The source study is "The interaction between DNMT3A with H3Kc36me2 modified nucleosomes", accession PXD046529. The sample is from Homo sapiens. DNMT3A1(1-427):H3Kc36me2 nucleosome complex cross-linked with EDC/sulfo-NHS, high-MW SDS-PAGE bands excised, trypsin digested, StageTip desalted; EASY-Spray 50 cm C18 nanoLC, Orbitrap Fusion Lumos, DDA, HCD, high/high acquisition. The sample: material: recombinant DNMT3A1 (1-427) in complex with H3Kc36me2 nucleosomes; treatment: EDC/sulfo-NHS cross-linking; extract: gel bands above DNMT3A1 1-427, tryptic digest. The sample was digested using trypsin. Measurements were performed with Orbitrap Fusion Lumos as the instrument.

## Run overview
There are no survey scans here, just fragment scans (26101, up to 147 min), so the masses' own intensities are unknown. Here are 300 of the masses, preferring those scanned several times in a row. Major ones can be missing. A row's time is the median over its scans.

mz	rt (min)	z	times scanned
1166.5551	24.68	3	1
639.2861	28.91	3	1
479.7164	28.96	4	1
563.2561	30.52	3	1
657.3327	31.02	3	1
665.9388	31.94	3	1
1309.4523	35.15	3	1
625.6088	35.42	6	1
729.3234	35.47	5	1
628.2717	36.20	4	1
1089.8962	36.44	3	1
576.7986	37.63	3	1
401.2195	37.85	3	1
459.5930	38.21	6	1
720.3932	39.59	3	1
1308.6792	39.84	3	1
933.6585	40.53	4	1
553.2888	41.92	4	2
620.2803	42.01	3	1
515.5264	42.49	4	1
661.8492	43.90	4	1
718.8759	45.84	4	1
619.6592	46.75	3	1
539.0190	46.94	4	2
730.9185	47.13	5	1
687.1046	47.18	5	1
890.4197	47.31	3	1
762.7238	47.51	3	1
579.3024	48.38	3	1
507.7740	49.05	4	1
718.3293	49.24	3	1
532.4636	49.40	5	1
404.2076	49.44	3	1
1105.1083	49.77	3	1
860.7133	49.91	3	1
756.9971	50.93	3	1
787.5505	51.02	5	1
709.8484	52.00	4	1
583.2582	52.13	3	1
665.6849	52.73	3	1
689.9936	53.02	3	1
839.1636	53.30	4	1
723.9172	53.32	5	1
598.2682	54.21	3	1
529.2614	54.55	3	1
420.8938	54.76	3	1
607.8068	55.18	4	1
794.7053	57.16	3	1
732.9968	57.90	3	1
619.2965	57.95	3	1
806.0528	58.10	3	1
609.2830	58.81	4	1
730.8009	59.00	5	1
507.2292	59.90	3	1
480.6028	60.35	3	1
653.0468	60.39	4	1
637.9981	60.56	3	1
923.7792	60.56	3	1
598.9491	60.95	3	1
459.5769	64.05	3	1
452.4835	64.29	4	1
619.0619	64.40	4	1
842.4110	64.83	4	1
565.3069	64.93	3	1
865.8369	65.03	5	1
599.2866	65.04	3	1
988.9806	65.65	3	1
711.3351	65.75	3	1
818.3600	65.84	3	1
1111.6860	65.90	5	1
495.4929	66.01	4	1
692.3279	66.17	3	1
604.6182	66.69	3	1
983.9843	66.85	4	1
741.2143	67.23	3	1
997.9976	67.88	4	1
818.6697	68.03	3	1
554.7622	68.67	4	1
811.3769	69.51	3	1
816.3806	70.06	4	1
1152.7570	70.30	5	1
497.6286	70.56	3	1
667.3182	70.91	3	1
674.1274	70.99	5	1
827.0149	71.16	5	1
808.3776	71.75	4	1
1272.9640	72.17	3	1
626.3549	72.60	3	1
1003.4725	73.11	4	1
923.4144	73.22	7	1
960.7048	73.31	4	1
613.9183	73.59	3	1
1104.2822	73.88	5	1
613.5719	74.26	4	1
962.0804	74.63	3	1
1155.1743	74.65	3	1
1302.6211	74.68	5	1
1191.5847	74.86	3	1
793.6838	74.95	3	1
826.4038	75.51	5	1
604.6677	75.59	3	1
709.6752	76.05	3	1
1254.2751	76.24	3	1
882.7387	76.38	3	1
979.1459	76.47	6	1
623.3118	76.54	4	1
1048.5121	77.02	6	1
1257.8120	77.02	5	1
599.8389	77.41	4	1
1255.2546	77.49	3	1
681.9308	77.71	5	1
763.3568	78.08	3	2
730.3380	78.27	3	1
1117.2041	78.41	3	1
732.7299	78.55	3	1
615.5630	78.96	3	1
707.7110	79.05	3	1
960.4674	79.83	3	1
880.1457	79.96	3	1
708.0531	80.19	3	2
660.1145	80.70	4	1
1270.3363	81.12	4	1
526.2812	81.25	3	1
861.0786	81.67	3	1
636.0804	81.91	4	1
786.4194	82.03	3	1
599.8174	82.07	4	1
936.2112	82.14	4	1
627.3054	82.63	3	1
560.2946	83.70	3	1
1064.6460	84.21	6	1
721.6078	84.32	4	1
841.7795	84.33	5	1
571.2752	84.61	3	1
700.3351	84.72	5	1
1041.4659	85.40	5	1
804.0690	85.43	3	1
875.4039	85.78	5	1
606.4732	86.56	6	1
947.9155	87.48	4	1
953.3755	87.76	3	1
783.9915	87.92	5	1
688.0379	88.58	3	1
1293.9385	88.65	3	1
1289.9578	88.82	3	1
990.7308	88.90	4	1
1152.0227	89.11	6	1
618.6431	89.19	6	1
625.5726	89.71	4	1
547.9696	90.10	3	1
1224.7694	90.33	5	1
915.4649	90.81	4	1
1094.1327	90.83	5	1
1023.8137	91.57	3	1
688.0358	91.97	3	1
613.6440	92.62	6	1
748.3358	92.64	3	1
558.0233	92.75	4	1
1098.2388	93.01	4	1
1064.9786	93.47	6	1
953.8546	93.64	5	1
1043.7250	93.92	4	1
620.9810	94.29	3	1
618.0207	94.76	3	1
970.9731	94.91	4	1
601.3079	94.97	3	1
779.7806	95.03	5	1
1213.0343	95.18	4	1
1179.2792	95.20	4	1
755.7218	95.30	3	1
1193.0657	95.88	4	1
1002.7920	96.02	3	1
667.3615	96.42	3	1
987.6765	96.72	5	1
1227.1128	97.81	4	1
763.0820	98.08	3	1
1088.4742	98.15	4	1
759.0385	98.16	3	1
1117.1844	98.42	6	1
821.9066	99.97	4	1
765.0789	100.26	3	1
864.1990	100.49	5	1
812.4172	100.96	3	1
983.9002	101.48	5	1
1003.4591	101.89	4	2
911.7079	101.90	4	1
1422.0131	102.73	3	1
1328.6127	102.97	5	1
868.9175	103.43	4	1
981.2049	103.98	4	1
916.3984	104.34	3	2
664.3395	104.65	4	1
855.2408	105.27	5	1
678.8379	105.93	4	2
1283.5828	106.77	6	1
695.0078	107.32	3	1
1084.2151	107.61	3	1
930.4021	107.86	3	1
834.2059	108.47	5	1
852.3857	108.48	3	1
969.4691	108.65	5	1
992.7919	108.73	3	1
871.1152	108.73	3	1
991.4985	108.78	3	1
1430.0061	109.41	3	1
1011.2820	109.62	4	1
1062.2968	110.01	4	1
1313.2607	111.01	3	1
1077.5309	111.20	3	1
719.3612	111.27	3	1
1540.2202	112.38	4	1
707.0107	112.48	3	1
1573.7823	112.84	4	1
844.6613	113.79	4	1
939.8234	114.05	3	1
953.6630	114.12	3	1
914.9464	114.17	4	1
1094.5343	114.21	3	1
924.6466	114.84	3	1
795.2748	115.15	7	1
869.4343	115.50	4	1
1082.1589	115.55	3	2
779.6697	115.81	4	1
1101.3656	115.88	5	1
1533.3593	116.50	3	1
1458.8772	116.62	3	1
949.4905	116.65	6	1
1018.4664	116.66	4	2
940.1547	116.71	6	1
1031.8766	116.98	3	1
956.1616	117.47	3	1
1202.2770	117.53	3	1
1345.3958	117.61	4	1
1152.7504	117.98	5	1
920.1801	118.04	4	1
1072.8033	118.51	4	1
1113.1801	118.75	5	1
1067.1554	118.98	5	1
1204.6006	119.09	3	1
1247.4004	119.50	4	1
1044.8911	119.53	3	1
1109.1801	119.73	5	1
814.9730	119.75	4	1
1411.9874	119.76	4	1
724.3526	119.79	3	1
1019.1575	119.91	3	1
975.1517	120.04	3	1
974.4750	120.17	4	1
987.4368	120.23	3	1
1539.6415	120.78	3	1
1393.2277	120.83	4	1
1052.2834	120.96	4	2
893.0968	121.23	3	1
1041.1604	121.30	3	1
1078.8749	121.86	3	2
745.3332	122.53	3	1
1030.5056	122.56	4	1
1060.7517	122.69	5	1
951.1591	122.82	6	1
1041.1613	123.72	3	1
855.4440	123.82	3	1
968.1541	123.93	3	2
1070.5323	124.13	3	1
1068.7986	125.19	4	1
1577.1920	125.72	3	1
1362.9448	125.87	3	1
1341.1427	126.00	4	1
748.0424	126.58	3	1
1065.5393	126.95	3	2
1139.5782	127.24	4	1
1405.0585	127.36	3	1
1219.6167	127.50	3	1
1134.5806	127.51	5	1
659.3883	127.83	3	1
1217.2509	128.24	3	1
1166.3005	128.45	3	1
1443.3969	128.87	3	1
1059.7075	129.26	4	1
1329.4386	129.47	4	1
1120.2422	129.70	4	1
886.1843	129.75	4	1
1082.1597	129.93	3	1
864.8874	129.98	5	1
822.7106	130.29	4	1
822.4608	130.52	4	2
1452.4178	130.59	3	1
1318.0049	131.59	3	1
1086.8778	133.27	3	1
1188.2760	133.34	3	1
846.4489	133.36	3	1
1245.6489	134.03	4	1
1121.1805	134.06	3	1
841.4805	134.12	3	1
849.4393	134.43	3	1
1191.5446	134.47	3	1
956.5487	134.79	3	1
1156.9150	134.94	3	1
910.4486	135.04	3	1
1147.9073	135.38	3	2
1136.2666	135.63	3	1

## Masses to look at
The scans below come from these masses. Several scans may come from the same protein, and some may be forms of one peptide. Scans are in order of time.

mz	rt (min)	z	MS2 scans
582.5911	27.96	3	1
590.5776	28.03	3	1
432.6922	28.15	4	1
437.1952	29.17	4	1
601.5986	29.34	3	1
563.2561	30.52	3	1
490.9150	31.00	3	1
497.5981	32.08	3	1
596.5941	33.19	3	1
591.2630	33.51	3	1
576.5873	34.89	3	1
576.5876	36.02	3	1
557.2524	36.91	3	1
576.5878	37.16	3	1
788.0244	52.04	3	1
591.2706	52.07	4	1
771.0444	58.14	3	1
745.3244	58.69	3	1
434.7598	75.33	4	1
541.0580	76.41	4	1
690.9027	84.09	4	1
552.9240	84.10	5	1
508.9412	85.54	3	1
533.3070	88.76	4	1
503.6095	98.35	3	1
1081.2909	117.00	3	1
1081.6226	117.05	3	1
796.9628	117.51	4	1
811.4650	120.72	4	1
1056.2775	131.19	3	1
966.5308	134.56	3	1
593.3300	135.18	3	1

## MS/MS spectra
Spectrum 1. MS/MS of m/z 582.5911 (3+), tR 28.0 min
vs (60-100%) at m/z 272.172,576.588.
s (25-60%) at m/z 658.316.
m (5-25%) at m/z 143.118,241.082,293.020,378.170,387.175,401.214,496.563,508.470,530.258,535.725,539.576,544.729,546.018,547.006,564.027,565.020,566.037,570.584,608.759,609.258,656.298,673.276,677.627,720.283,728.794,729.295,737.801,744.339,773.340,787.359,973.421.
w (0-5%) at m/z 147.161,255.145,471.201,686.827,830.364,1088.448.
Ranked matches: {"EEDRKDGEEQEEPR": 0.99}
Labelled peaks: 241.082 b2-H2O; 255.145 y2-NH3; 272.172 y2; 378.170 b6-H2O^2; 387.175 b6^2; 401.214 y3; 471.201 b8-H2O^2; 496.563 y12^3; 530.258 y4; 535.725 b9-H2O^2; 539.576 y13^3; 544.729 b9^2; 576.588 precursor-H2O^3; 608.759 b10^2; 609.258 b10^2 13C; 658.316 b5; 673.276 b11^2; 686.827 y11^2; 728.794 b12-H2O^2; 729.295 b12-H2O^2 13C; 737.801 b12^2; 744.339 y12^2; 773.340 b6; 787.359 y6; 830.364 b7; 973.421 y8; 1088.448 b9

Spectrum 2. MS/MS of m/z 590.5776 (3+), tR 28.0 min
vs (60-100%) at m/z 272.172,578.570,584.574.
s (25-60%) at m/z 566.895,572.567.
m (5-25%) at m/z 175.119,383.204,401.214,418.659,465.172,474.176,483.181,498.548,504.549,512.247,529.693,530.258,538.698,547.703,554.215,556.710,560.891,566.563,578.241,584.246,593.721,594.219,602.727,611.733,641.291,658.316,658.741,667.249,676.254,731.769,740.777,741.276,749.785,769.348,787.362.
Relative to scan 1, the neutral mass is about 23.96 Da heavier. The peaks in common include scan 1's b5, y2, y3, y4 and y6. Shifted by that mass, divided by the ion's charge: that scan's b9^2 to 556.710, b12^2 to 749.785, y12^3 to 504.549.
Ranked matches: {"EEDRKDGEEQEEPR + an aluminium ion in place of three protons (+23.958 Da) (site open)": 0.90}
Labelled peaks: 175.119 y1; 272.172 y2; 383.204 y3-H2O; 401.214 y3; 483.181 b8-H2O^2; 504.549 y12^3; 512.247 y4-H2O; 530.258 y4; 547.703 b9-H2O^2; 556.710 b9^2; 584.574 precursor-H2O^3; 611.733 b10-H2O^2; 641.291 b5-NH3; 658.316 b5; 676.254 b11-H2O^2; 740.777 b12-H2O^2; 741.276 b12-NH3^2; 749.785 b12^2; 769.348 y6-H2O; 787.362 y6

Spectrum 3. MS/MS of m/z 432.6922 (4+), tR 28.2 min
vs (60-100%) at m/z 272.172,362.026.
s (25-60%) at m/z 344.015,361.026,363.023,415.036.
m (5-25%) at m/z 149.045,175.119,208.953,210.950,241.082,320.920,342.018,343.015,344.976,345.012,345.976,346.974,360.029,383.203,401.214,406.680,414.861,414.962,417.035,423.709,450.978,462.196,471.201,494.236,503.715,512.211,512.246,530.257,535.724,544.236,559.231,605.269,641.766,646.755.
Ranked matches: {"EE[Dehydrated]DRKDGEEQEEPR": 0.30, "E[Dehydrated]EDRKDGEEQEEPR": 0.30, "EED[Dehydrated]RKDGEEQEEPR": 0.20, "EEDRKD[Dehydrated]GEEQEEPR": 0.05}
Labelled peaks (first sequence): 175.119 y1; 241.082 b2; 272.172 y2; 383.203 y3-H2O; 401.214 y3; 406.680 b7^2; 462.196 b8-H2O^2; 471.201 b8^2; 512.211 b4; 512.246 y4-H2O; 530.257 y4; 535.724 b9^2

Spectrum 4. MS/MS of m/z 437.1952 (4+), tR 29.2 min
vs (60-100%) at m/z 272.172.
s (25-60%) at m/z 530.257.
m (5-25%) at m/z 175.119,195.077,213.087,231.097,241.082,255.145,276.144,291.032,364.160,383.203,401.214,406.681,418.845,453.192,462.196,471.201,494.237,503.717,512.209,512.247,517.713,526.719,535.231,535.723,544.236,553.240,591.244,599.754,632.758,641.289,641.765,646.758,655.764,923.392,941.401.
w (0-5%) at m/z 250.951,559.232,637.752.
The same neutral mass as scan 1, at another charge. Recurring here: scan 1's y2, y3 and y4.
Ranked matches: {"EEDRKDGEEQEEPR": 0.90}
Labelled peaks: 175.119 y1; 231.097 a2; 241.082 b2-H2O; 255.145 y2-NH3; 272.172 y2; 383.203 y3-H2O; 401.214 y3; 406.681 b7-H2O^2; 471.201 b8-H2O^2; 512.209 b4-H2O; 512.247 y4-H2O; 530.257 y4; 535.723 b9-H2O^2; 599.754 b10-H2O^2; 641.289 b5-NH3; 941.401 b8-H2O

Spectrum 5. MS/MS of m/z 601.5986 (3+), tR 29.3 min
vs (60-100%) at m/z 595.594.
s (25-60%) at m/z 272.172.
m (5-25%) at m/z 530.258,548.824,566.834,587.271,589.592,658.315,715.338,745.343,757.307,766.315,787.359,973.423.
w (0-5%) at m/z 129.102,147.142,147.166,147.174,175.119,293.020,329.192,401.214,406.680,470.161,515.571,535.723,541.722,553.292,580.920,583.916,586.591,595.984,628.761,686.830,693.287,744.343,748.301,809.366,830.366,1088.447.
Ranked matches: {"[Carbamidomethyl]-EEDRKDGEEQEEPR": 0.30, "EE[Carbamidomethyl]DRKDGEEQEEPR": 0.25, "E[Carbamidomethyl]EDRKDGEEQEEPR": 0.15, "other": 0.30}
Labelled peaks (first sequence): 175.119 y1; 272.172 y2; 401.214 y3; 406.680 b6-H2O^2; 530.258 y4; 535.723 y9-H2O^2; 595.594 precursor-H2O^3; 628.761 b10-NH3^2; 658.315 y5; 686.830 y11^2; 715.338 b5; 744.343 y12^2; 757.307 b12-H2O^2; 766.315 b12^2; 787.359 y6; 830.366 b6; 973.423 y8; 1088.447 y9

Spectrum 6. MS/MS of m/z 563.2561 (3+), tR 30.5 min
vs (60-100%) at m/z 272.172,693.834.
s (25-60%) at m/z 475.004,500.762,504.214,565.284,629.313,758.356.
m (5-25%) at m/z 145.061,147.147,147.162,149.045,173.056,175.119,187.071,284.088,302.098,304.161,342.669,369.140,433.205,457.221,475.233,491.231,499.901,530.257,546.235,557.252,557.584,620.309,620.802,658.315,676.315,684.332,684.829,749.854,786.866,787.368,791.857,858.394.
Ranked matches: {"DGEEQEEPRGKEER": 0.99}
Labelled peaks: 145.061 a2; 173.056 b2; 175.119 y1; 187.071 int. GE; 284.088 b3-H2O; 302.098 b3; 304.161 y2; 433.205 y3; 500.762 y8^2; 557.252 precursor-H2O^3; 557.584 precursor-NH3^3; 565.284 y9^2; 620.309 y10-H2O^2; 620.802 y10-NH3^2; 629.313 y10^2; 684.829 y11-H2O^2; 693.834 y11^2; 758.356 y12^2; 786.866 y13^2; 787.368 y13^2 13C

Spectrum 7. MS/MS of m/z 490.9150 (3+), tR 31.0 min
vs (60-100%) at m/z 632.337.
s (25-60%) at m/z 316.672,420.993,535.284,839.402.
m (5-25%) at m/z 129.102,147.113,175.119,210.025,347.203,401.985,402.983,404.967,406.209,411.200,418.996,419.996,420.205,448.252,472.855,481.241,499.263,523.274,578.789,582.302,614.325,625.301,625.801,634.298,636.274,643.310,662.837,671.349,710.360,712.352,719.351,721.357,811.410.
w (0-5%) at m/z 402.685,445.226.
Ranked matches: {"GKEE[Dehydrated]RQEPSTTAR": 0.85, "other": 0.15}
Labelled peaks: 175.119 y1; 316.672 y6^2; 347.203 y3; 411.200 b7-H2O^2; 420.205 b7^2; 445.226 y8^2; 448.252 y4; 523.274 y9^2; 535.284 y5; 578.789 y10^2; 582.302 b5; 614.325 y6-H2O; 632.337 y6; 643.310 y11^2; 710.360 b6; 811.410 a7; 839.402 b7

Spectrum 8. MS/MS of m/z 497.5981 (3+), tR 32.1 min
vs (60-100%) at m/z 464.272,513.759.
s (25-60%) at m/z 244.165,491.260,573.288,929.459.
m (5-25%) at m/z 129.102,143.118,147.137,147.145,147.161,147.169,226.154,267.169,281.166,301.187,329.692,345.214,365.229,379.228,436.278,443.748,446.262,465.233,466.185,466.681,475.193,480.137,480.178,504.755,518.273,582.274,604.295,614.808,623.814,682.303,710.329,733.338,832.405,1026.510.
Ranked matches: {"RK[Acetyl]HPPVESGDTPK with an M+1 precursor": 0.60, "[Acetyl]-RKHPPVESGDTPK with an M+1 precursor": 0.40}
Labelled peaks (first sequence): 129.102 y1-H2O; 143.118 immonium K(ac); 226.154 y2-H2O; 244.165 y2; 281.166 b4^2; 329.692 b5^2; 345.214 y3; 379.228 b6^2; 436.278 a3; 443.748 b7^2; 446.262 b3-H2O; 464.272 b3; 465.233 y9^2; 491.260 precursor-H2O^3; 504.755 y10-H2O^2; 513.759 y10^2; 573.288 b10^2; 604.295 y6; 614.808 b11-H2O^2; 623.814 b11^2; 733.338 y7; 832.405 y8; 929.459 y9; 1026.510 y10

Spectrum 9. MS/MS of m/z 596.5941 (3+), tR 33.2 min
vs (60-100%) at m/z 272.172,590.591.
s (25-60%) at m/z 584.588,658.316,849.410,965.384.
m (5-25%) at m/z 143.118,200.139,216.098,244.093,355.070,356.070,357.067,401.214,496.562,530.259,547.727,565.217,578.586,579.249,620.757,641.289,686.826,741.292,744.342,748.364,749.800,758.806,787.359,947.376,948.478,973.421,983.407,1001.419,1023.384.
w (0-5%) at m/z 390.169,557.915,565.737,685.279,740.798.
Compared with scan 4, the neutral mass is about 42.01 Da heavier. The peaks in common include scan 4's y2, y3 and y4.
Ranked matches: {"[Acetyl]-EEDRKDGEEQEEPR": 0.85, "other": 0.15}
Labelled peaks: 272.172 y2; 401.214 y3; 496.562 y12^3; 530.259 y4; 565.737 b9^2; 590.591 precursor-H2O^3; 620.757 b10-H2O^2; 641.289 y5-NH3; 658.316 y5; 685.279 b11-H2O^2; 686.826 y11^2; 744.342 y12^2; 749.800 b12-H2O^2; 758.806 b12^2; 787.359 y6; 973.421 y8; 983.407 b8-H2O; 1001.419 b8

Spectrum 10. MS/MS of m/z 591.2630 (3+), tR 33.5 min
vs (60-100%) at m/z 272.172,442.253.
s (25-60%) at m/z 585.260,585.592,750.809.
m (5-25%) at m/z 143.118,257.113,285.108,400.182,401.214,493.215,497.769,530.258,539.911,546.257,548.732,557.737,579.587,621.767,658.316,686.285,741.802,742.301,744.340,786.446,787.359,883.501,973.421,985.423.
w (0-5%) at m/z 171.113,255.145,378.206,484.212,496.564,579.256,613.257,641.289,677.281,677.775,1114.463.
Against scan 4, this peptide measures about 26.02 Da heavier. Recurring here: scan 4's y2, y3 and y4.
Ranked matches: {"[Delta:H(2)C(2)]-EEDRKDGEEQEEPR": 0.85, "other": 0.15}
Labelled peaks: 255.145 y2-NH3; 257.113 a2; 272.172 y2; 285.108 b2; 400.182 b6^2; 401.214 y3; 484.212 b8-H2O^2; 493.215 b8^2; 496.564 y12^3; 530.258 y4; 548.732 b9-H2O^2; 557.737 b9^2; 585.260 precursor-H2O^3; 585.592 precursor-NH3^3; 613.257 b10-NH3^2; 621.767 b10^2; 641.289 y5-NH3; 658.316 y5; 677.281 b11-H2O^2; 677.775 b11-NH3^2; 686.285 b11^2; 741.802 b12-H2O^2; 742.301 b12-NH3^2; 744.340 y12^2; 750.809 b12^2; 787.359 y6; 973.421 y8; 985.423 b8; 1114.463 b9

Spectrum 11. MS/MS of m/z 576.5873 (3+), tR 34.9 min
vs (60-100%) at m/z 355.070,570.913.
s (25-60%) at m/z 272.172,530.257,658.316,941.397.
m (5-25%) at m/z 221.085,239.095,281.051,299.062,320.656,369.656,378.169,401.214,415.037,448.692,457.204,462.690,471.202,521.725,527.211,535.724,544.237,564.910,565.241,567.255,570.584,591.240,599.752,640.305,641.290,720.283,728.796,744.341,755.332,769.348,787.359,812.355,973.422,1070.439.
Against scan 1, this peptide measures about 18.01 Da lighter. Recurring here: scan 1's y2, y3, y4, y6, y8 and y12^2. Shifted by that mass, divided by the ion's charge: that scan's b5 to 640.305, b6 to 755.332, b6^2 to 378.169, b7 to 812.355, b9 to 1070.439.
Ranked matches: {"[Glu->pyro-Glu]-EEDRKDGEEQEEPR": 0.75, "other": 0.25}
Labelled peaks: 272.172 y2; 320.656 b5^2; 369.656 b6-NH3^2; 378.169 b6^2; 401.214 y3; 462.690 b8-NH3^2; 471.202 b8^2; 527.211 b9-NH3^2; 530.257 y4; 535.724 b9^2; 570.584 precursor-H2O^3; 570.913 precursor-NH3^3; 591.240 b10-NH3^2; 599.752 b10^2; 640.305 b5; 641.290 y5-NH3; 658.316 y5; 720.283 b12-NH3^2; 728.796 b12^2; 744.341 y12^2; 755.332 b6; 769.348 y6-H2O; 787.359 y6; 812.355 b7; 941.397 b8; 973.422 y8; 1070.439 b9

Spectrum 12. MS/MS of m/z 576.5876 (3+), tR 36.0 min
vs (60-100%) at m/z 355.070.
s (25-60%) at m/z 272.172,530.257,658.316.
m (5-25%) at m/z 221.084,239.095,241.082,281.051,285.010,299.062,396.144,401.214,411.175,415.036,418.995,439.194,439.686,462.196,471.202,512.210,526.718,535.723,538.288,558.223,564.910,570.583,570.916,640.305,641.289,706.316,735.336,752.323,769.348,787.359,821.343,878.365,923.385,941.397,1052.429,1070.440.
Ranked matches: {"EED[Dehydrated]RKDGEEQEEPR": 0.35, "EEDRKDGE[Dehydrated]EQEEPR": 0.20, "EEDRKD[Dehydrated]GEEQEEPR": 0.20, "other": 0.25}
Labelled peaks (first sequence): 241.082 b2-H2O; 272.172 y2; 401.214 y3; 462.196 b8-H2O^2; 471.202 b8^2; 512.210 b4; 526.718 b9-H2O^2; 530.257 y4; 535.723 b9^2; 570.583 precursor-H2O^3; 570.916 precursor-NH3^3; 640.305 b5; 641.289 y5-NH3; 658.316 y5; 735.336 y12^2; 769.348 y6-H2O; 787.359 y6; 923.385 b8-H2O; 941.397 b8; 1052.429 b9-H2O; 1070.440 b9

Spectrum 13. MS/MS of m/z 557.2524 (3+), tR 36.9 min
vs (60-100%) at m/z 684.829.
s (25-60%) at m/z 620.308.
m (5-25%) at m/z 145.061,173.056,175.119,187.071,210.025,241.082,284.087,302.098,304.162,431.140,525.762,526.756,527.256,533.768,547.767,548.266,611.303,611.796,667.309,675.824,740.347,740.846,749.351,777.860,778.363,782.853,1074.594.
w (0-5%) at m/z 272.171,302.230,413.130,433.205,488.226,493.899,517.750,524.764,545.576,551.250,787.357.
Ranked matches: {"DGEEQE[Dehydrated]EPRGKEER": 0.40, "DGEEQEE[Dehydrated]PRGKEER": 0.40, "other": 0.20}
Labelled peaks (first sequence): 145.061 a2; 173.056 b2; 175.119 y1; 187.071 int. GE; 241.082 int. E[Dehydrated]E; 284.087 b3-H2O; 302.098 b3; 304.162 y2; 413.130 b4-H2O; 431.140 b4; 433.205 y3; 547.767 y9-NH3^2; 548.266 y9-NH3^2 13C; 551.250 precursor-H2O^3; 611.303 y10-H2O^2; 611.796 y10-NH3^2; 620.308 y10^2; 675.824 y11-H2O^2; 684.829 y11^2; 740.347 y12-H2O^2; 740.846 y12-H2O^2 13C; 749.351 y12^2; 777.860 y13^2; 778.363 y13^2 13C

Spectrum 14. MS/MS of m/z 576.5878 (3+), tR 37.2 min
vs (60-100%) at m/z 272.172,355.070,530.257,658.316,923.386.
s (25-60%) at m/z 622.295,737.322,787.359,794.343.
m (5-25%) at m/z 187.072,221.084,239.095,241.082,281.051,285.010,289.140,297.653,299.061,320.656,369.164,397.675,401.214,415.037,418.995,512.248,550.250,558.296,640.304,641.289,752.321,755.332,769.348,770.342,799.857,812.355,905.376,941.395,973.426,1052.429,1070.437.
Ranked matches: {"EE[Dehydrated]DRKDGEEQEEPR": 0.25, "EED[Dehydrated]RKDGEEQEEPR": 0.15, "EEDRKD[Dehydrated]GEEQEEPR": 0.05, "other": 0.55}
Labelled peaks (first sequence): 187.072 int. GE; 241.082 b2; 272.172 y2; 320.656 b5^2; 369.164 b6-H2O^2; 397.675 b7-H2O^2; 401.214 y3; 512.248 y4-H2O; 530.257 y4; 622.295 b5-H2O; 640.304 b5; 641.289 y5-NH3; 658.316 y5; 737.322 b6-H2O; 755.332 b6; 769.348 y6-H2O; 787.359 y6; 794.343 b7-H2O; 799.857 y13^2; 812.355 b7; 923.386 b8-H2O; 941.395 b8; 973.426 y8; 1052.429 b9-H2O; 1070.437 b9

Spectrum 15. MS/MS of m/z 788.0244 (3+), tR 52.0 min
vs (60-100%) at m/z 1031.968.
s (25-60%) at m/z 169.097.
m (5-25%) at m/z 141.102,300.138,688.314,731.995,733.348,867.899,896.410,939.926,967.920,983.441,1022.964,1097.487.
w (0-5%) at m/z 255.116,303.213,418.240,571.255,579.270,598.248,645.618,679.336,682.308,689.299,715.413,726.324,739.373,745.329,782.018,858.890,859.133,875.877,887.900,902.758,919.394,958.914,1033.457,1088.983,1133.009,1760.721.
Ranked matches: {"PAMPSSGPGDTSSSAAEREEDRK": 0.90}
Labelled peaks: 141.102 a2; 169.097 b2; 300.138 b3; 303.213 y2; 418.240 y3; 571.255 b6; 688.314 y20^3; 731.995 y21^3; 733.348 y13^2; 782.018 precursor-H2O^3; 858.890 y16-H2O^2; 867.899 y16^2; 887.900 y17-NH3^2; 896.410 y17^2; 939.926 y18^2; 983.441 y19^2; 1022.964 y20-H2O^2; 1031.968 y20^2; 1088.983 y21-NH3^2; 1097.487 y21^2; 1133.009 y22^2

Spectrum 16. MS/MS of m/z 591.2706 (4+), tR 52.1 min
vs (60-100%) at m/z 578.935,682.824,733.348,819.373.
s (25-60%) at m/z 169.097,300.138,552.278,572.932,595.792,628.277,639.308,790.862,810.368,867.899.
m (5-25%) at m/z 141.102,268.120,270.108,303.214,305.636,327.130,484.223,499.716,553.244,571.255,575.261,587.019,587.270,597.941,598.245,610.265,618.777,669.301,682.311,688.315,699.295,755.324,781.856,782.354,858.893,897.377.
Same neutral mass as scan 15, in a different charge state and at about the same time. Shared peaks include scan 15's b2, b3, b6, y2, y13^2, y16^2 and y20^3.
Ranked matches: {"PAMPSSGPGDTSSSAAEREEDRK": 0.99}
Labelled peaks: 141.102 a2; 169.097 b2; 270.108 int. PGD; 300.138 b3; 303.214 y2; 327.130 int. GPGD; 484.223 b5; 552.278 y9^2; 553.244 b6-H2O; 571.255 b6; 578.935 y16^3; 587.019 precursor-NH3^4; 587.270 precursor-NH3^4 13C; 595.792 y10^2; 597.941 y17^3; 610.265 b7-H2O; 628.277 b7; 639.308 y11^2; 682.824 y12^2; 688.315 y20^3; 733.348 y13^2; 781.856 y14-H2O^2; 782.354 b9; 790.862 y14^2; 810.368 y15-H2O^2; 819.373 y15^2; 858.893 y16-H2O^2; 867.899 y16^2; 897.377 b10

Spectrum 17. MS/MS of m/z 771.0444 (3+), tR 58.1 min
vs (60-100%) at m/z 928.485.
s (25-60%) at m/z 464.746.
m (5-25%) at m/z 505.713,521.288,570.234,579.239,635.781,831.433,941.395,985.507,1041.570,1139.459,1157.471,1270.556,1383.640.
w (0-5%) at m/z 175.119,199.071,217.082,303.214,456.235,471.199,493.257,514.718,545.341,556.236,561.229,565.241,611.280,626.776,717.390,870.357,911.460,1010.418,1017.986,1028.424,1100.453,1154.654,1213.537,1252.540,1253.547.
Ranked matches: {"MVQVHELSC[Carbamidomethyl]EGISK[Acetyl]SYVFR": 0.40, "other": 0.60}
Labelled peaks: 175.119 y1; 456.235 y7-NH3^2; 464.746 y7^2; 521.288 y8^2; 626.776 b11-H2O^2; 635.781 b11^2; 911.460 y7-NH3; 928.485 y7; 1041.570 y8; 1213.537 b10; 1252.540 b11-H2O; 1253.547 b11-NH3; 1270.556 b11; 1383.640 b12

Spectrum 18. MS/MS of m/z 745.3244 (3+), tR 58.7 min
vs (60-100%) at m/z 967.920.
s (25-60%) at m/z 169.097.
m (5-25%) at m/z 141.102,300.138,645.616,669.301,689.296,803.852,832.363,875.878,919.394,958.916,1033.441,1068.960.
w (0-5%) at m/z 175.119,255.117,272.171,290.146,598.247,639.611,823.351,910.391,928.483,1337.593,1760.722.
Compared with scan 15, the neutral mass is about 128.10 Da lighter. Shared peaks include that scan's b2 and b3. Shifted by that mass, divided by the ion's charge: that scan's y2 to 175.119 (y1 here), y3 to 290.146 (y2 here), y13^2 to 669.301 (y12^2 here), y16^2 to 803.852 (y15^2 here), y17^2 to 832.363 (y16^2 here).
Ranked matches: {"PAMPSSGPGDTSSSAAEREEDR": 0.90}
Labelled peaks: 141.102 a2; 169.097 b2; 175.119 y1; 290.146 y2; 300.138 b3; 645.616 y19^3; 669.301 y12^2; 689.296 y20^3; 803.852 y15^2; 823.351 y16-H2O^2; 832.363 y16^2; 875.878 y17^2; 910.391 y18-H2O^2; 919.394 y18^2; 958.916 y19-H2O^2; 967.920 y19^2; 1033.441 y20^2; 1068.960 y21^2; 1337.593 y12

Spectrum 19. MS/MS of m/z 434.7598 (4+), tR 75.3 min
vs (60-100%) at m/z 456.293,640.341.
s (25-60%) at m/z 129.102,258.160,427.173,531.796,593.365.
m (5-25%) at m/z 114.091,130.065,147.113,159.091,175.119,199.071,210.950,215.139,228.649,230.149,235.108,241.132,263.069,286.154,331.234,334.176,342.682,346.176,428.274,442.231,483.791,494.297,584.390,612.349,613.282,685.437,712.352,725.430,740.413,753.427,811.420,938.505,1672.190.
Ranked matches: {"[Acetyl]-VLRDNIQGITKPAIR": 0.80, "other": 0.20}
Labelled peaks: 114.091 a1; 175.119 y1; 228.649 y4^2; 428.274 y8^2; 456.293 y4; 483.791 y9-NH3^2; 584.390 y5; 612.349 a5; 640.341 b5; 685.437 y6; 725.430 a6; 753.427 b6; 938.505 b8

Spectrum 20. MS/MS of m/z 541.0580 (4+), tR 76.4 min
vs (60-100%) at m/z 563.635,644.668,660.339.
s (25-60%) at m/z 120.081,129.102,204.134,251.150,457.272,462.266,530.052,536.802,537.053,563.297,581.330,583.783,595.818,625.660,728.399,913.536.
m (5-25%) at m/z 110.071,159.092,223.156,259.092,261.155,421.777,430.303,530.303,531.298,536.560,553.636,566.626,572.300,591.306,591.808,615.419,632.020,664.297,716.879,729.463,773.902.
Ranked matches: {"HLQLAIRNDEELNK[Carbamidomethyl]LLGK": 0.35, "other": 0.65}
Labelled peaks: 110.071 immonium H; 129.102 y1-H2O; 204.134 y2; 223.156 a2; 251.150 b2; 421.777 y7^2; 430.303 y4; 531.298 b9^2; 536.560 precursor-H2O^4; 536.802 precursor-NH3^4; 537.053 precursor-NH3^4 13C; 595.818 b10^2; 615.419 y5; 660.339 b11^2; 716.879 b12^2; 729.463 y6; 773.902 b13^2

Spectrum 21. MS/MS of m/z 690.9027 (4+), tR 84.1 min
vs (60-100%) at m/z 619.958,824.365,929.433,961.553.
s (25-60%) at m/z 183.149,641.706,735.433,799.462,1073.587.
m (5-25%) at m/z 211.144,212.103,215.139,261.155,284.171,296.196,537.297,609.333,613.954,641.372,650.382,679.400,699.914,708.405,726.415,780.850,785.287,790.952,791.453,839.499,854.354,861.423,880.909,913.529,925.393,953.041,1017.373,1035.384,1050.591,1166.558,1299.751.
Ranked matches: {"VTIAQGGVLPNIQAVLLPKKTE[Dehydrated]SHHK": 0.15, "VTIAQGGVLPNIQAVLLPKKTES[Dehydrated]HHK": 0.10, "VTIAQGGVLPNIQAVLLPKKT[Dehydrated]ESHHK": 0.10, "other": 0.65}
Labelled peaks (first sequence): 284.171 y2; 296.196 b3-H2O; 537.297 y9^2; 609.333 b7-H2O; 641.372 y17^3; 641.706 y17^3 13C; 650.382 y11^2; 699.914 y12^2; 708.405 b8-H2O; 726.415 b8; 735.433 y13^2; 790.952 y14-NH3^2; 791.453 y14-NH3^2 13C; 799.462 y14^2; 839.499 b9; 953.041 y17-NH3^2; 961.553 y17^2; 1050.591 b11; 1073.587 y9; 1299.751 y11

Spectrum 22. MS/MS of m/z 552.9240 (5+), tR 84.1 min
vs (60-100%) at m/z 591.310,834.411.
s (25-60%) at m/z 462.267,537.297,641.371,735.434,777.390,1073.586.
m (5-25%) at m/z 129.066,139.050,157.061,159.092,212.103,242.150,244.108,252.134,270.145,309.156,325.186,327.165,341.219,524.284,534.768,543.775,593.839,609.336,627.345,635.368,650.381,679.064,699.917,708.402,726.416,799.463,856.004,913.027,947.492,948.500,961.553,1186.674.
Ranked matches: {"VTIAQGGVLPNIQAVLLPKKTE[Dehydrated]SHHK": 0.15, "VTIAQGGVLPNIQAVLLPKKTES[Dehydrated]HHK": 0.10, "VTIAQGGVLPNIQAVLLPKKT[Dehydrated]ESHHK": 0.10, "other": 0.65}
Labelled peaks (first sequence): 212.103 int. PN; 242.150 int. IQ; 325.186 int. LPN; 524.284 int. PNIQA; 537.297 y9^2; 593.839 y10^2; 609.336 b7-H2O; 627.345 b7; 641.371 y17^3; 650.381 y11^2; 679.064 y18^3; 699.917 y12^2; 708.402 b8-H2O; 726.416 b8; 735.434 y13^2; 799.463 y14^2; 856.004 y15^2; 913.027 y16^2; 961.553 y17^2; 1073.586 y9; 1186.674 y10

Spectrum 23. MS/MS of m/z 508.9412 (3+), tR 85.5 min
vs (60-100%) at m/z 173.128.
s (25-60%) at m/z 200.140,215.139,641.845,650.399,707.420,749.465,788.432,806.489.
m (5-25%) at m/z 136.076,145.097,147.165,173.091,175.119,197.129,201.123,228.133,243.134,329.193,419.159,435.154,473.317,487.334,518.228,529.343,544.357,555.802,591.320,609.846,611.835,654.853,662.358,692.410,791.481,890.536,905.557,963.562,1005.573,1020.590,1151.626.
Ranked matches: none found

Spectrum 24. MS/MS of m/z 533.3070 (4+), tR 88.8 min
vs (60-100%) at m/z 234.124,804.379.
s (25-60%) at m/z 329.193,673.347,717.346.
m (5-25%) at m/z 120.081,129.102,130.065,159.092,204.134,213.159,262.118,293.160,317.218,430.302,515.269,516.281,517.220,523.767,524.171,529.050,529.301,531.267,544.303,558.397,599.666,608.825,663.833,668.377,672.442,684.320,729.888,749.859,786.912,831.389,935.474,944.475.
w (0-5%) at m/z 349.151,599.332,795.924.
Ranked matches: {"[Delta:H(2)C(2)]-HLQLAIRNDEELNKLLGK": 0.30, "other": 0.70}
Labelled peaks: 129.102 y1-H2O; 204.134 y2; 317.218 y3; 430.302 y4; 529.050 precursor-NH3^4; 529.301 precursor-NH3^4 13C; 544.303 b9^2; 558.397 y5; 608.825 b10^2; 672.442 y6; 673.347 b11^2; 729.888 b12^2; 786.912 b13^2

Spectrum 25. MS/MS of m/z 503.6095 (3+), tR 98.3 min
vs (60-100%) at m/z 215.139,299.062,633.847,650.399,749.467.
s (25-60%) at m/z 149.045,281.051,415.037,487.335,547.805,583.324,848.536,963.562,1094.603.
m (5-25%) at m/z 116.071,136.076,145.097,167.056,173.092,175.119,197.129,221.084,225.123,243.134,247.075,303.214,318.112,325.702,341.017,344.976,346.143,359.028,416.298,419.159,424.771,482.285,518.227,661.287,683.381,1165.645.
Ranked matches: {"[Acetyl]-TVTAMDVVYALKR": 0.85, "other": 0.15}
Labelled peaks: 116.071 a1; 136.076 immonium Y; 145.097 int. TA-CO; 173.092 int. TA; 175.119 y1; 215.139 a2; 225.123 b2-H2O; 243.134 b2; 247.075 int. MD; 303.214 y2; 318.112 int. AMD; 325.702 y5^2; 346.143 int. MDV; 416.298 y3; 419.159 int. TAMD; 424.771 y7^2; 482.285 y8^2; 487.335 y4; 547.805 y9^2; 583.324 y10^2; 633.847 y11^2; 650.399 y5; 661.287 b6; 683.381 y12^2; 749.467 y6; 848.536 y7; 963.562 y8; 1094.603 y9; 1165.645 y10

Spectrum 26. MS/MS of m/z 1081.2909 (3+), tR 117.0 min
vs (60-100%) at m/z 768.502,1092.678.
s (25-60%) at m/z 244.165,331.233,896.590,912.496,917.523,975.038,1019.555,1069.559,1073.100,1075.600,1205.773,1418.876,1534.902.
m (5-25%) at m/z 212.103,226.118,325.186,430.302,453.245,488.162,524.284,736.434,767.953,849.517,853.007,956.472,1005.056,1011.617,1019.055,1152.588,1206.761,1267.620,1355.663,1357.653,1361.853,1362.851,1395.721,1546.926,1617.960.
Ranked matches: {"NDEELNKLLGK[Carbamidomethyl]VTIAQGGVLPNIQAVLLPK": 0.35, "other": 0.65}
Labelled peaks: 212.103 int. PN; 244.165 y2; 325.186 int. LPN; 453.245 int. PNIQ; 488.162 b4; 524.284 int. PNIQA; 768.502 y7; 912.496 b16^2; 956.472 b8; 1019.055 b19^2; 1019.555 b19^2 13C; 1069.559 b9; 1075.600 b20^2; 1092.678 y10; 1205.773 y11; 1361.853 y13; 1362.851 y13 13C; 1418.876 y14; 1546.926 y15; 1617.960 y16

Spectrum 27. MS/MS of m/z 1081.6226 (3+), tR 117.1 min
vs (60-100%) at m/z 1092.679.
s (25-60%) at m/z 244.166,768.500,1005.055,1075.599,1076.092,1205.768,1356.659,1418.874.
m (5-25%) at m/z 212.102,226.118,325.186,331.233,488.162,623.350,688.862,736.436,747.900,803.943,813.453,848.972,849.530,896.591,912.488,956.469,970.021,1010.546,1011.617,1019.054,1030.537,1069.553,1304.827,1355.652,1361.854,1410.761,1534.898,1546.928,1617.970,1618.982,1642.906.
Ranked matches: {"NDEELNKLLGK[Carboxymethyl]VTIAQGGVLPNIQAVLLPK": 0.35, "other": 0.65}
Labelled peaks: 212.102 int. PN; 244.166 y2; 325.186 int. LPN; 488.162 b4; 623.350 int. PNIQAV; 747.900 b13-H2O^2; 768.500 y7; 956.469 b8; 970.021 b18^2; 1010.546 b19-H2O^2; 1069.553 b9; 1076.092 b20^2; 1092.679 y10; 1205.768 y11; 1304.827 y12; 1361.854 y13; 1418.874 y14; 1546.928 y15; 1617.970 y16; 1618.982 y16 13C

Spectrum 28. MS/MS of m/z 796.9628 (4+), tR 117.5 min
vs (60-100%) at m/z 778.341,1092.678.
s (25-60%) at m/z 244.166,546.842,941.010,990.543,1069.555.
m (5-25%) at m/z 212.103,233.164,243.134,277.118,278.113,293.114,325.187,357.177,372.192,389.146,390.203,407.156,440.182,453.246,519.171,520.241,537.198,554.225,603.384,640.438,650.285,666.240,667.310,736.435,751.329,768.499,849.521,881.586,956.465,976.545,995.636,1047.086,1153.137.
Ranked matches: {"NDEELNKLLGKVTIAQGGVLPNIQAVLLPK": 0.90}
Labelled peaks: 212.103 int. PN; 243.134 int. EL; 244.166 y2; 325.187 int. LPN; 357.177 int. ELN; 453.246 int. PNIQ; 546.842 y10^2; 603.384 y11^2; 640.438 y6; 768.499 y7; 881.586 y8; 941.010 b18^2; 956.465 b8; 990.543 b19^2; 995.636 y9; 1047.086 b20^2; 1069.555 b9; 1092.678 y10

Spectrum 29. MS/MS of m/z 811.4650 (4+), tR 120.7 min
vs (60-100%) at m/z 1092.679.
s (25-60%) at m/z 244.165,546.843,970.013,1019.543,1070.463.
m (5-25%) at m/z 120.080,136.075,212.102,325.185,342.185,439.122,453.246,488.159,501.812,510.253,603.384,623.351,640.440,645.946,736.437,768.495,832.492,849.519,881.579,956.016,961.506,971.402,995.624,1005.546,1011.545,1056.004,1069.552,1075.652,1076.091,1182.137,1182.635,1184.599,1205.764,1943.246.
Ranked matches: {"NDEELNKLLGK[Carboxymethyl]VTIAQGGVLPNIQAVLLPK": 0.30, "other": 0.70}
Labelled peaks: 212.102 int. PN; 244.165 y2; 325.185 int. LPN; 453.246 int. PNIQ; 488.159 b4; 546.843 y10^2; 603.384 y11^2; 623.351 int. PNIQAV; 640.440 y6; 768.495 y7; 881.579 y8; 961.506 b18-NH3^2; 970.013 b18^2; 995.624 y9; 1019.543 b19^2; 1069.552 b9; 1075.652 y10-NH3; 1076.091 b20^2; 1092.679 y10; 1205.764 y11

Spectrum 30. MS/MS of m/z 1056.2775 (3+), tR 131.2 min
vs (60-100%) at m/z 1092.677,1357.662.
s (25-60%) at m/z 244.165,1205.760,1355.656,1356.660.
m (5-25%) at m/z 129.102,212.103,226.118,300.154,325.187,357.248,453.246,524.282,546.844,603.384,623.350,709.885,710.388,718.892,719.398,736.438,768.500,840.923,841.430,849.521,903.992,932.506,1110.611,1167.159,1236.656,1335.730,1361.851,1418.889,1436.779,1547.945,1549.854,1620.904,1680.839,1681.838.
Ranked matches: {"NDE[Dehydrated]ELNKLLGKVTIAQGGVLPNIQAVLLPK": 0.10, "NDEE[Dehydrated]LNKLLGKVTIAQGGVLPNIQAVLLPK": 0.10, "ND[Dehydrated]EELNKLLGKVTIAQGGVLPNIQAVLLPK": 0.10, "other": 0.70}
Labelled peaks (first sequence): 129.102 y1-H2O; 212.103 int. PN; 244.165 y2; 325.187 int. LPN; 357.248 y3; 453.246 int. PNIQ; 524.282 int. PNIQA; 546.844 y10^2; 603.384 y11^2; 623.350 int. PNIQAV; 709.885 b13-H2O^2; 710.388 b13-NH3^2; 718.892 b13^2; 719.398 b13^2 13C; 768.500 y7; 1092.677 y10; 1205.760 y11; 1236.656 b11; 1335.730 b12; 1361.851 y13; 1418.889 y14; 1436.779 b13; 1549.854 b14; 1620.904 b15

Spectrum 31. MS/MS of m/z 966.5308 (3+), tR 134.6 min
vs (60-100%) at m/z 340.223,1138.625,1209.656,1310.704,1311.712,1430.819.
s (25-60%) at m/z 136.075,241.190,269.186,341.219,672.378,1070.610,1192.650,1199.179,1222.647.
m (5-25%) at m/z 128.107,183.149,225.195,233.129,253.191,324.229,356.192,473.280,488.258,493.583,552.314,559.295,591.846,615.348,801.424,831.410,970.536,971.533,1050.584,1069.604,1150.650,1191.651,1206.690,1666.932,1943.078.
Ranked matches: {"VGAGAPVYLAAVLEYLTAE[Dehydrated]ILELAGNAAR": 0.35, "other": 0.65}
Labelled peaks: 136.075 immonium Y; 356.192 b5; 473.280 int. PVYL; 488.258 y5; 552.314 b7; 559.295 y6; 615.348 int. PVYLAA; 672.378 y7; 801.424 y8; 970.536 b11; 1069.604 b12; 1138.625 y11; 1191.651 y12-H2O; 1209.656 y12; 1310.704 y13; 1311.712 y13 13C

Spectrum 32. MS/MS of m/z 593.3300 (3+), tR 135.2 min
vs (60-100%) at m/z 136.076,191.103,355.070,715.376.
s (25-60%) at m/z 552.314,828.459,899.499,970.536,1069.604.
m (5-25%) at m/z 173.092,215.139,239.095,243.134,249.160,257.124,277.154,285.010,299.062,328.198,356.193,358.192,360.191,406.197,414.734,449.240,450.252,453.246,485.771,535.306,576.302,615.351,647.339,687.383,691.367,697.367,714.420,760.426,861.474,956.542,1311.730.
Ranked matches: {"VGAGAPVYLAAVLEYLTA": 0.99}
Labelled peaks: 136.076 immonium Y; 173.092 y2-H2O; 191.103 y2; 215.139 int. LT; 243.134 int. LE; 249.160 int. YL-CO; 257.124 int. GAGA; 277.154 int. YL; 328.198 a5; 356.193 b5; 360.191 int. PVY; 406.197 int. LEY; 449.240 y4-H2O; 453.246 b6; 552.314 b7; 615.351 int. PVYLAA; 687.383 a8; 691.367 y6-H2O; 697.367 b8-H2O; 715.376 b8; 828.459 b9; 861.474 y8-H2O; 899.499 b10; 970.536 b11; 1069.604 b12; 1311.730 b14

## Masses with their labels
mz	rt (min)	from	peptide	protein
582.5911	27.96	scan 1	EEDRKDGEEQEEPR	DNMT3A
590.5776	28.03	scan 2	EEDRKDGEEQEEPR plus an aluminium ion in place of three protons (+23.958 Da), site not determined	DNMT3A
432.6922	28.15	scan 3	EE[Dehydrated]DRKDGEEQEEPR (site uncertain)	DNMT3A
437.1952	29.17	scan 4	EEDRKDGEEQEEPR	DNMT3A
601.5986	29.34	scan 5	[Carbamidomethyl]-EEDRKDGEEQEEPR (only a guess)	DNMT3A, if the peptide is right
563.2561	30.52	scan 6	DGEEQEEPRGKEER	DNMT3A
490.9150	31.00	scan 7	GKEE[Dehydrated]RQEPSTTAR	DNMT3A
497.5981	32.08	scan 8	RK[Acetyl]HPPVESGDTPK with an M+1 precursor (site uncertain)	DNMT3A
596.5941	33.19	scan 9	[Acetyl]-EEDRKDGEEQEEPR	DNMT3A
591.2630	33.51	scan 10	[Delta:H(2)C(2)]-EEDRKDGEEQEEPR	DNMT3A
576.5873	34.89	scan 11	[Glu->pyro-Glu]-EEDRKDGEEQEEPR (uncertain)	DNMT3A, if the peptide is right
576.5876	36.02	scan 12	EED[Dehydrated]RKDGEEQEEPR (only a guess)	DNMT3A, if the peptide is right
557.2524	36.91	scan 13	DGEEQE[Dehydrated]EPRGKEER (site uncertain)	DNMT3A
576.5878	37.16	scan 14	EE[Dehydrated]DRKDGEEQEEPR (only a guess)	DNMT3A, if the peptide is right
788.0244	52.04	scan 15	PAMPSSGPGDTSSSAAEREEDRK	DNMT3A
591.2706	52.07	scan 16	PAMPSSGPGDTSSSAAEREEDRK	DNMT3A
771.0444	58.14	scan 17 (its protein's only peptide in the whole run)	MVQVHELSC[Carbamidomethyl]EGISK[Acetyl]SYVFR (only a guess)	SEC23B, if the peptide is right (rests on one peptide)
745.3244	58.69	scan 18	PAMPSSGPGDTSSSAAEREEDR	DNMT3A
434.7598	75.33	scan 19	[Acetyl]-VLRDNIQGITKPAIR (uncertain)	H4C1, if the peptide is right
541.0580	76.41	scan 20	HLQLAIRNDEELNK[Carbamidomethyl]LLGK (only a guess)	H2AC7 (or a close relative), if the peptide is right
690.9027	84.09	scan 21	VTIAQGGVLPNIQAVLLPKKTE[Dehydrated]SHHK (only a guess)	H2AC7 (or a close relative), if the peptide is right
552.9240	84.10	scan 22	VTIAQGGVLPNIQAVLLPKKTE[Dehydrated]SHHK (only a guess)	H2AC7 (or a close relative), if the peptide is right
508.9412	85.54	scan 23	unlabelled	-
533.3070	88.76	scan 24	[Delta:H(2)C(2)]-HLQLAIRNDEELNKLLGK (only a guess)	H2AC7 (or a close relative), if the peptide is right
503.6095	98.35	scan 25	[Acetyl]-TVTAMDVVYALKR	H4C1
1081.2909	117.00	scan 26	NDEELNKLLGK[Carbamidomethyl]VTIAQGGVLPNIQAVLLPK (only a guess)	H2AC7 (or a close relative), if the peptide is right
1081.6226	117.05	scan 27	NDEELNKLLGK[Carboxymethyl]VTIAQGGVLPNIQAVLLPK (only a guess)	H2AC7 (or a close relative), if the peptide is right
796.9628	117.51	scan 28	NDEELNKLLGKVTIAQGGVLPNIQAVLLPK	H2AC7 (or a close relative)
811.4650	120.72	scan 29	NDEELNKLLGK[Carboxymethyl]VTIAQGGVLPNIQAVLLPK (only a guess)	H2AC7 (or a close relative), if the peptide is right
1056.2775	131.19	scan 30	NDE[Dehydrated]ELNKLLGKVTIAQGGVLPNIQAVLLPK (only a guess)	H2AC7 (or a close relative), if the peptide is right
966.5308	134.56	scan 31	VGAGAPVYLAAVLEYLTAE[Dehydrated]ILELAGNAAR (only a guess)	H2AC7 (or a close relative), if the peptide is right
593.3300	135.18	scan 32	VGAGAPVYLAAVLEYLTA	H2AC7 (or a close relative)

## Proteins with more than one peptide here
- Scans 1, 2, 3, 4, 6, 7, 8, 9, 10, 13, 15, 16 and 18: 6 peptides of DNA (cytosine-5)-methyltransferase 3A (DNMT3A, Q9Y6K1). These scans cover residues 2-46 and 55-67 of its 912 residues. Scans 5, 11, 12 and 14 may belong here too.
- Scans 28 and 32: 2 peptides of Histone H2A type 1-D (H2AC7, P20671). These scans cover residues 44-61 and 90-119 of its 130 residues. Each could also come from a close relative. Scans 20, 21, 22, 24, 26, 27, 29, 30 and 31 may belong here too.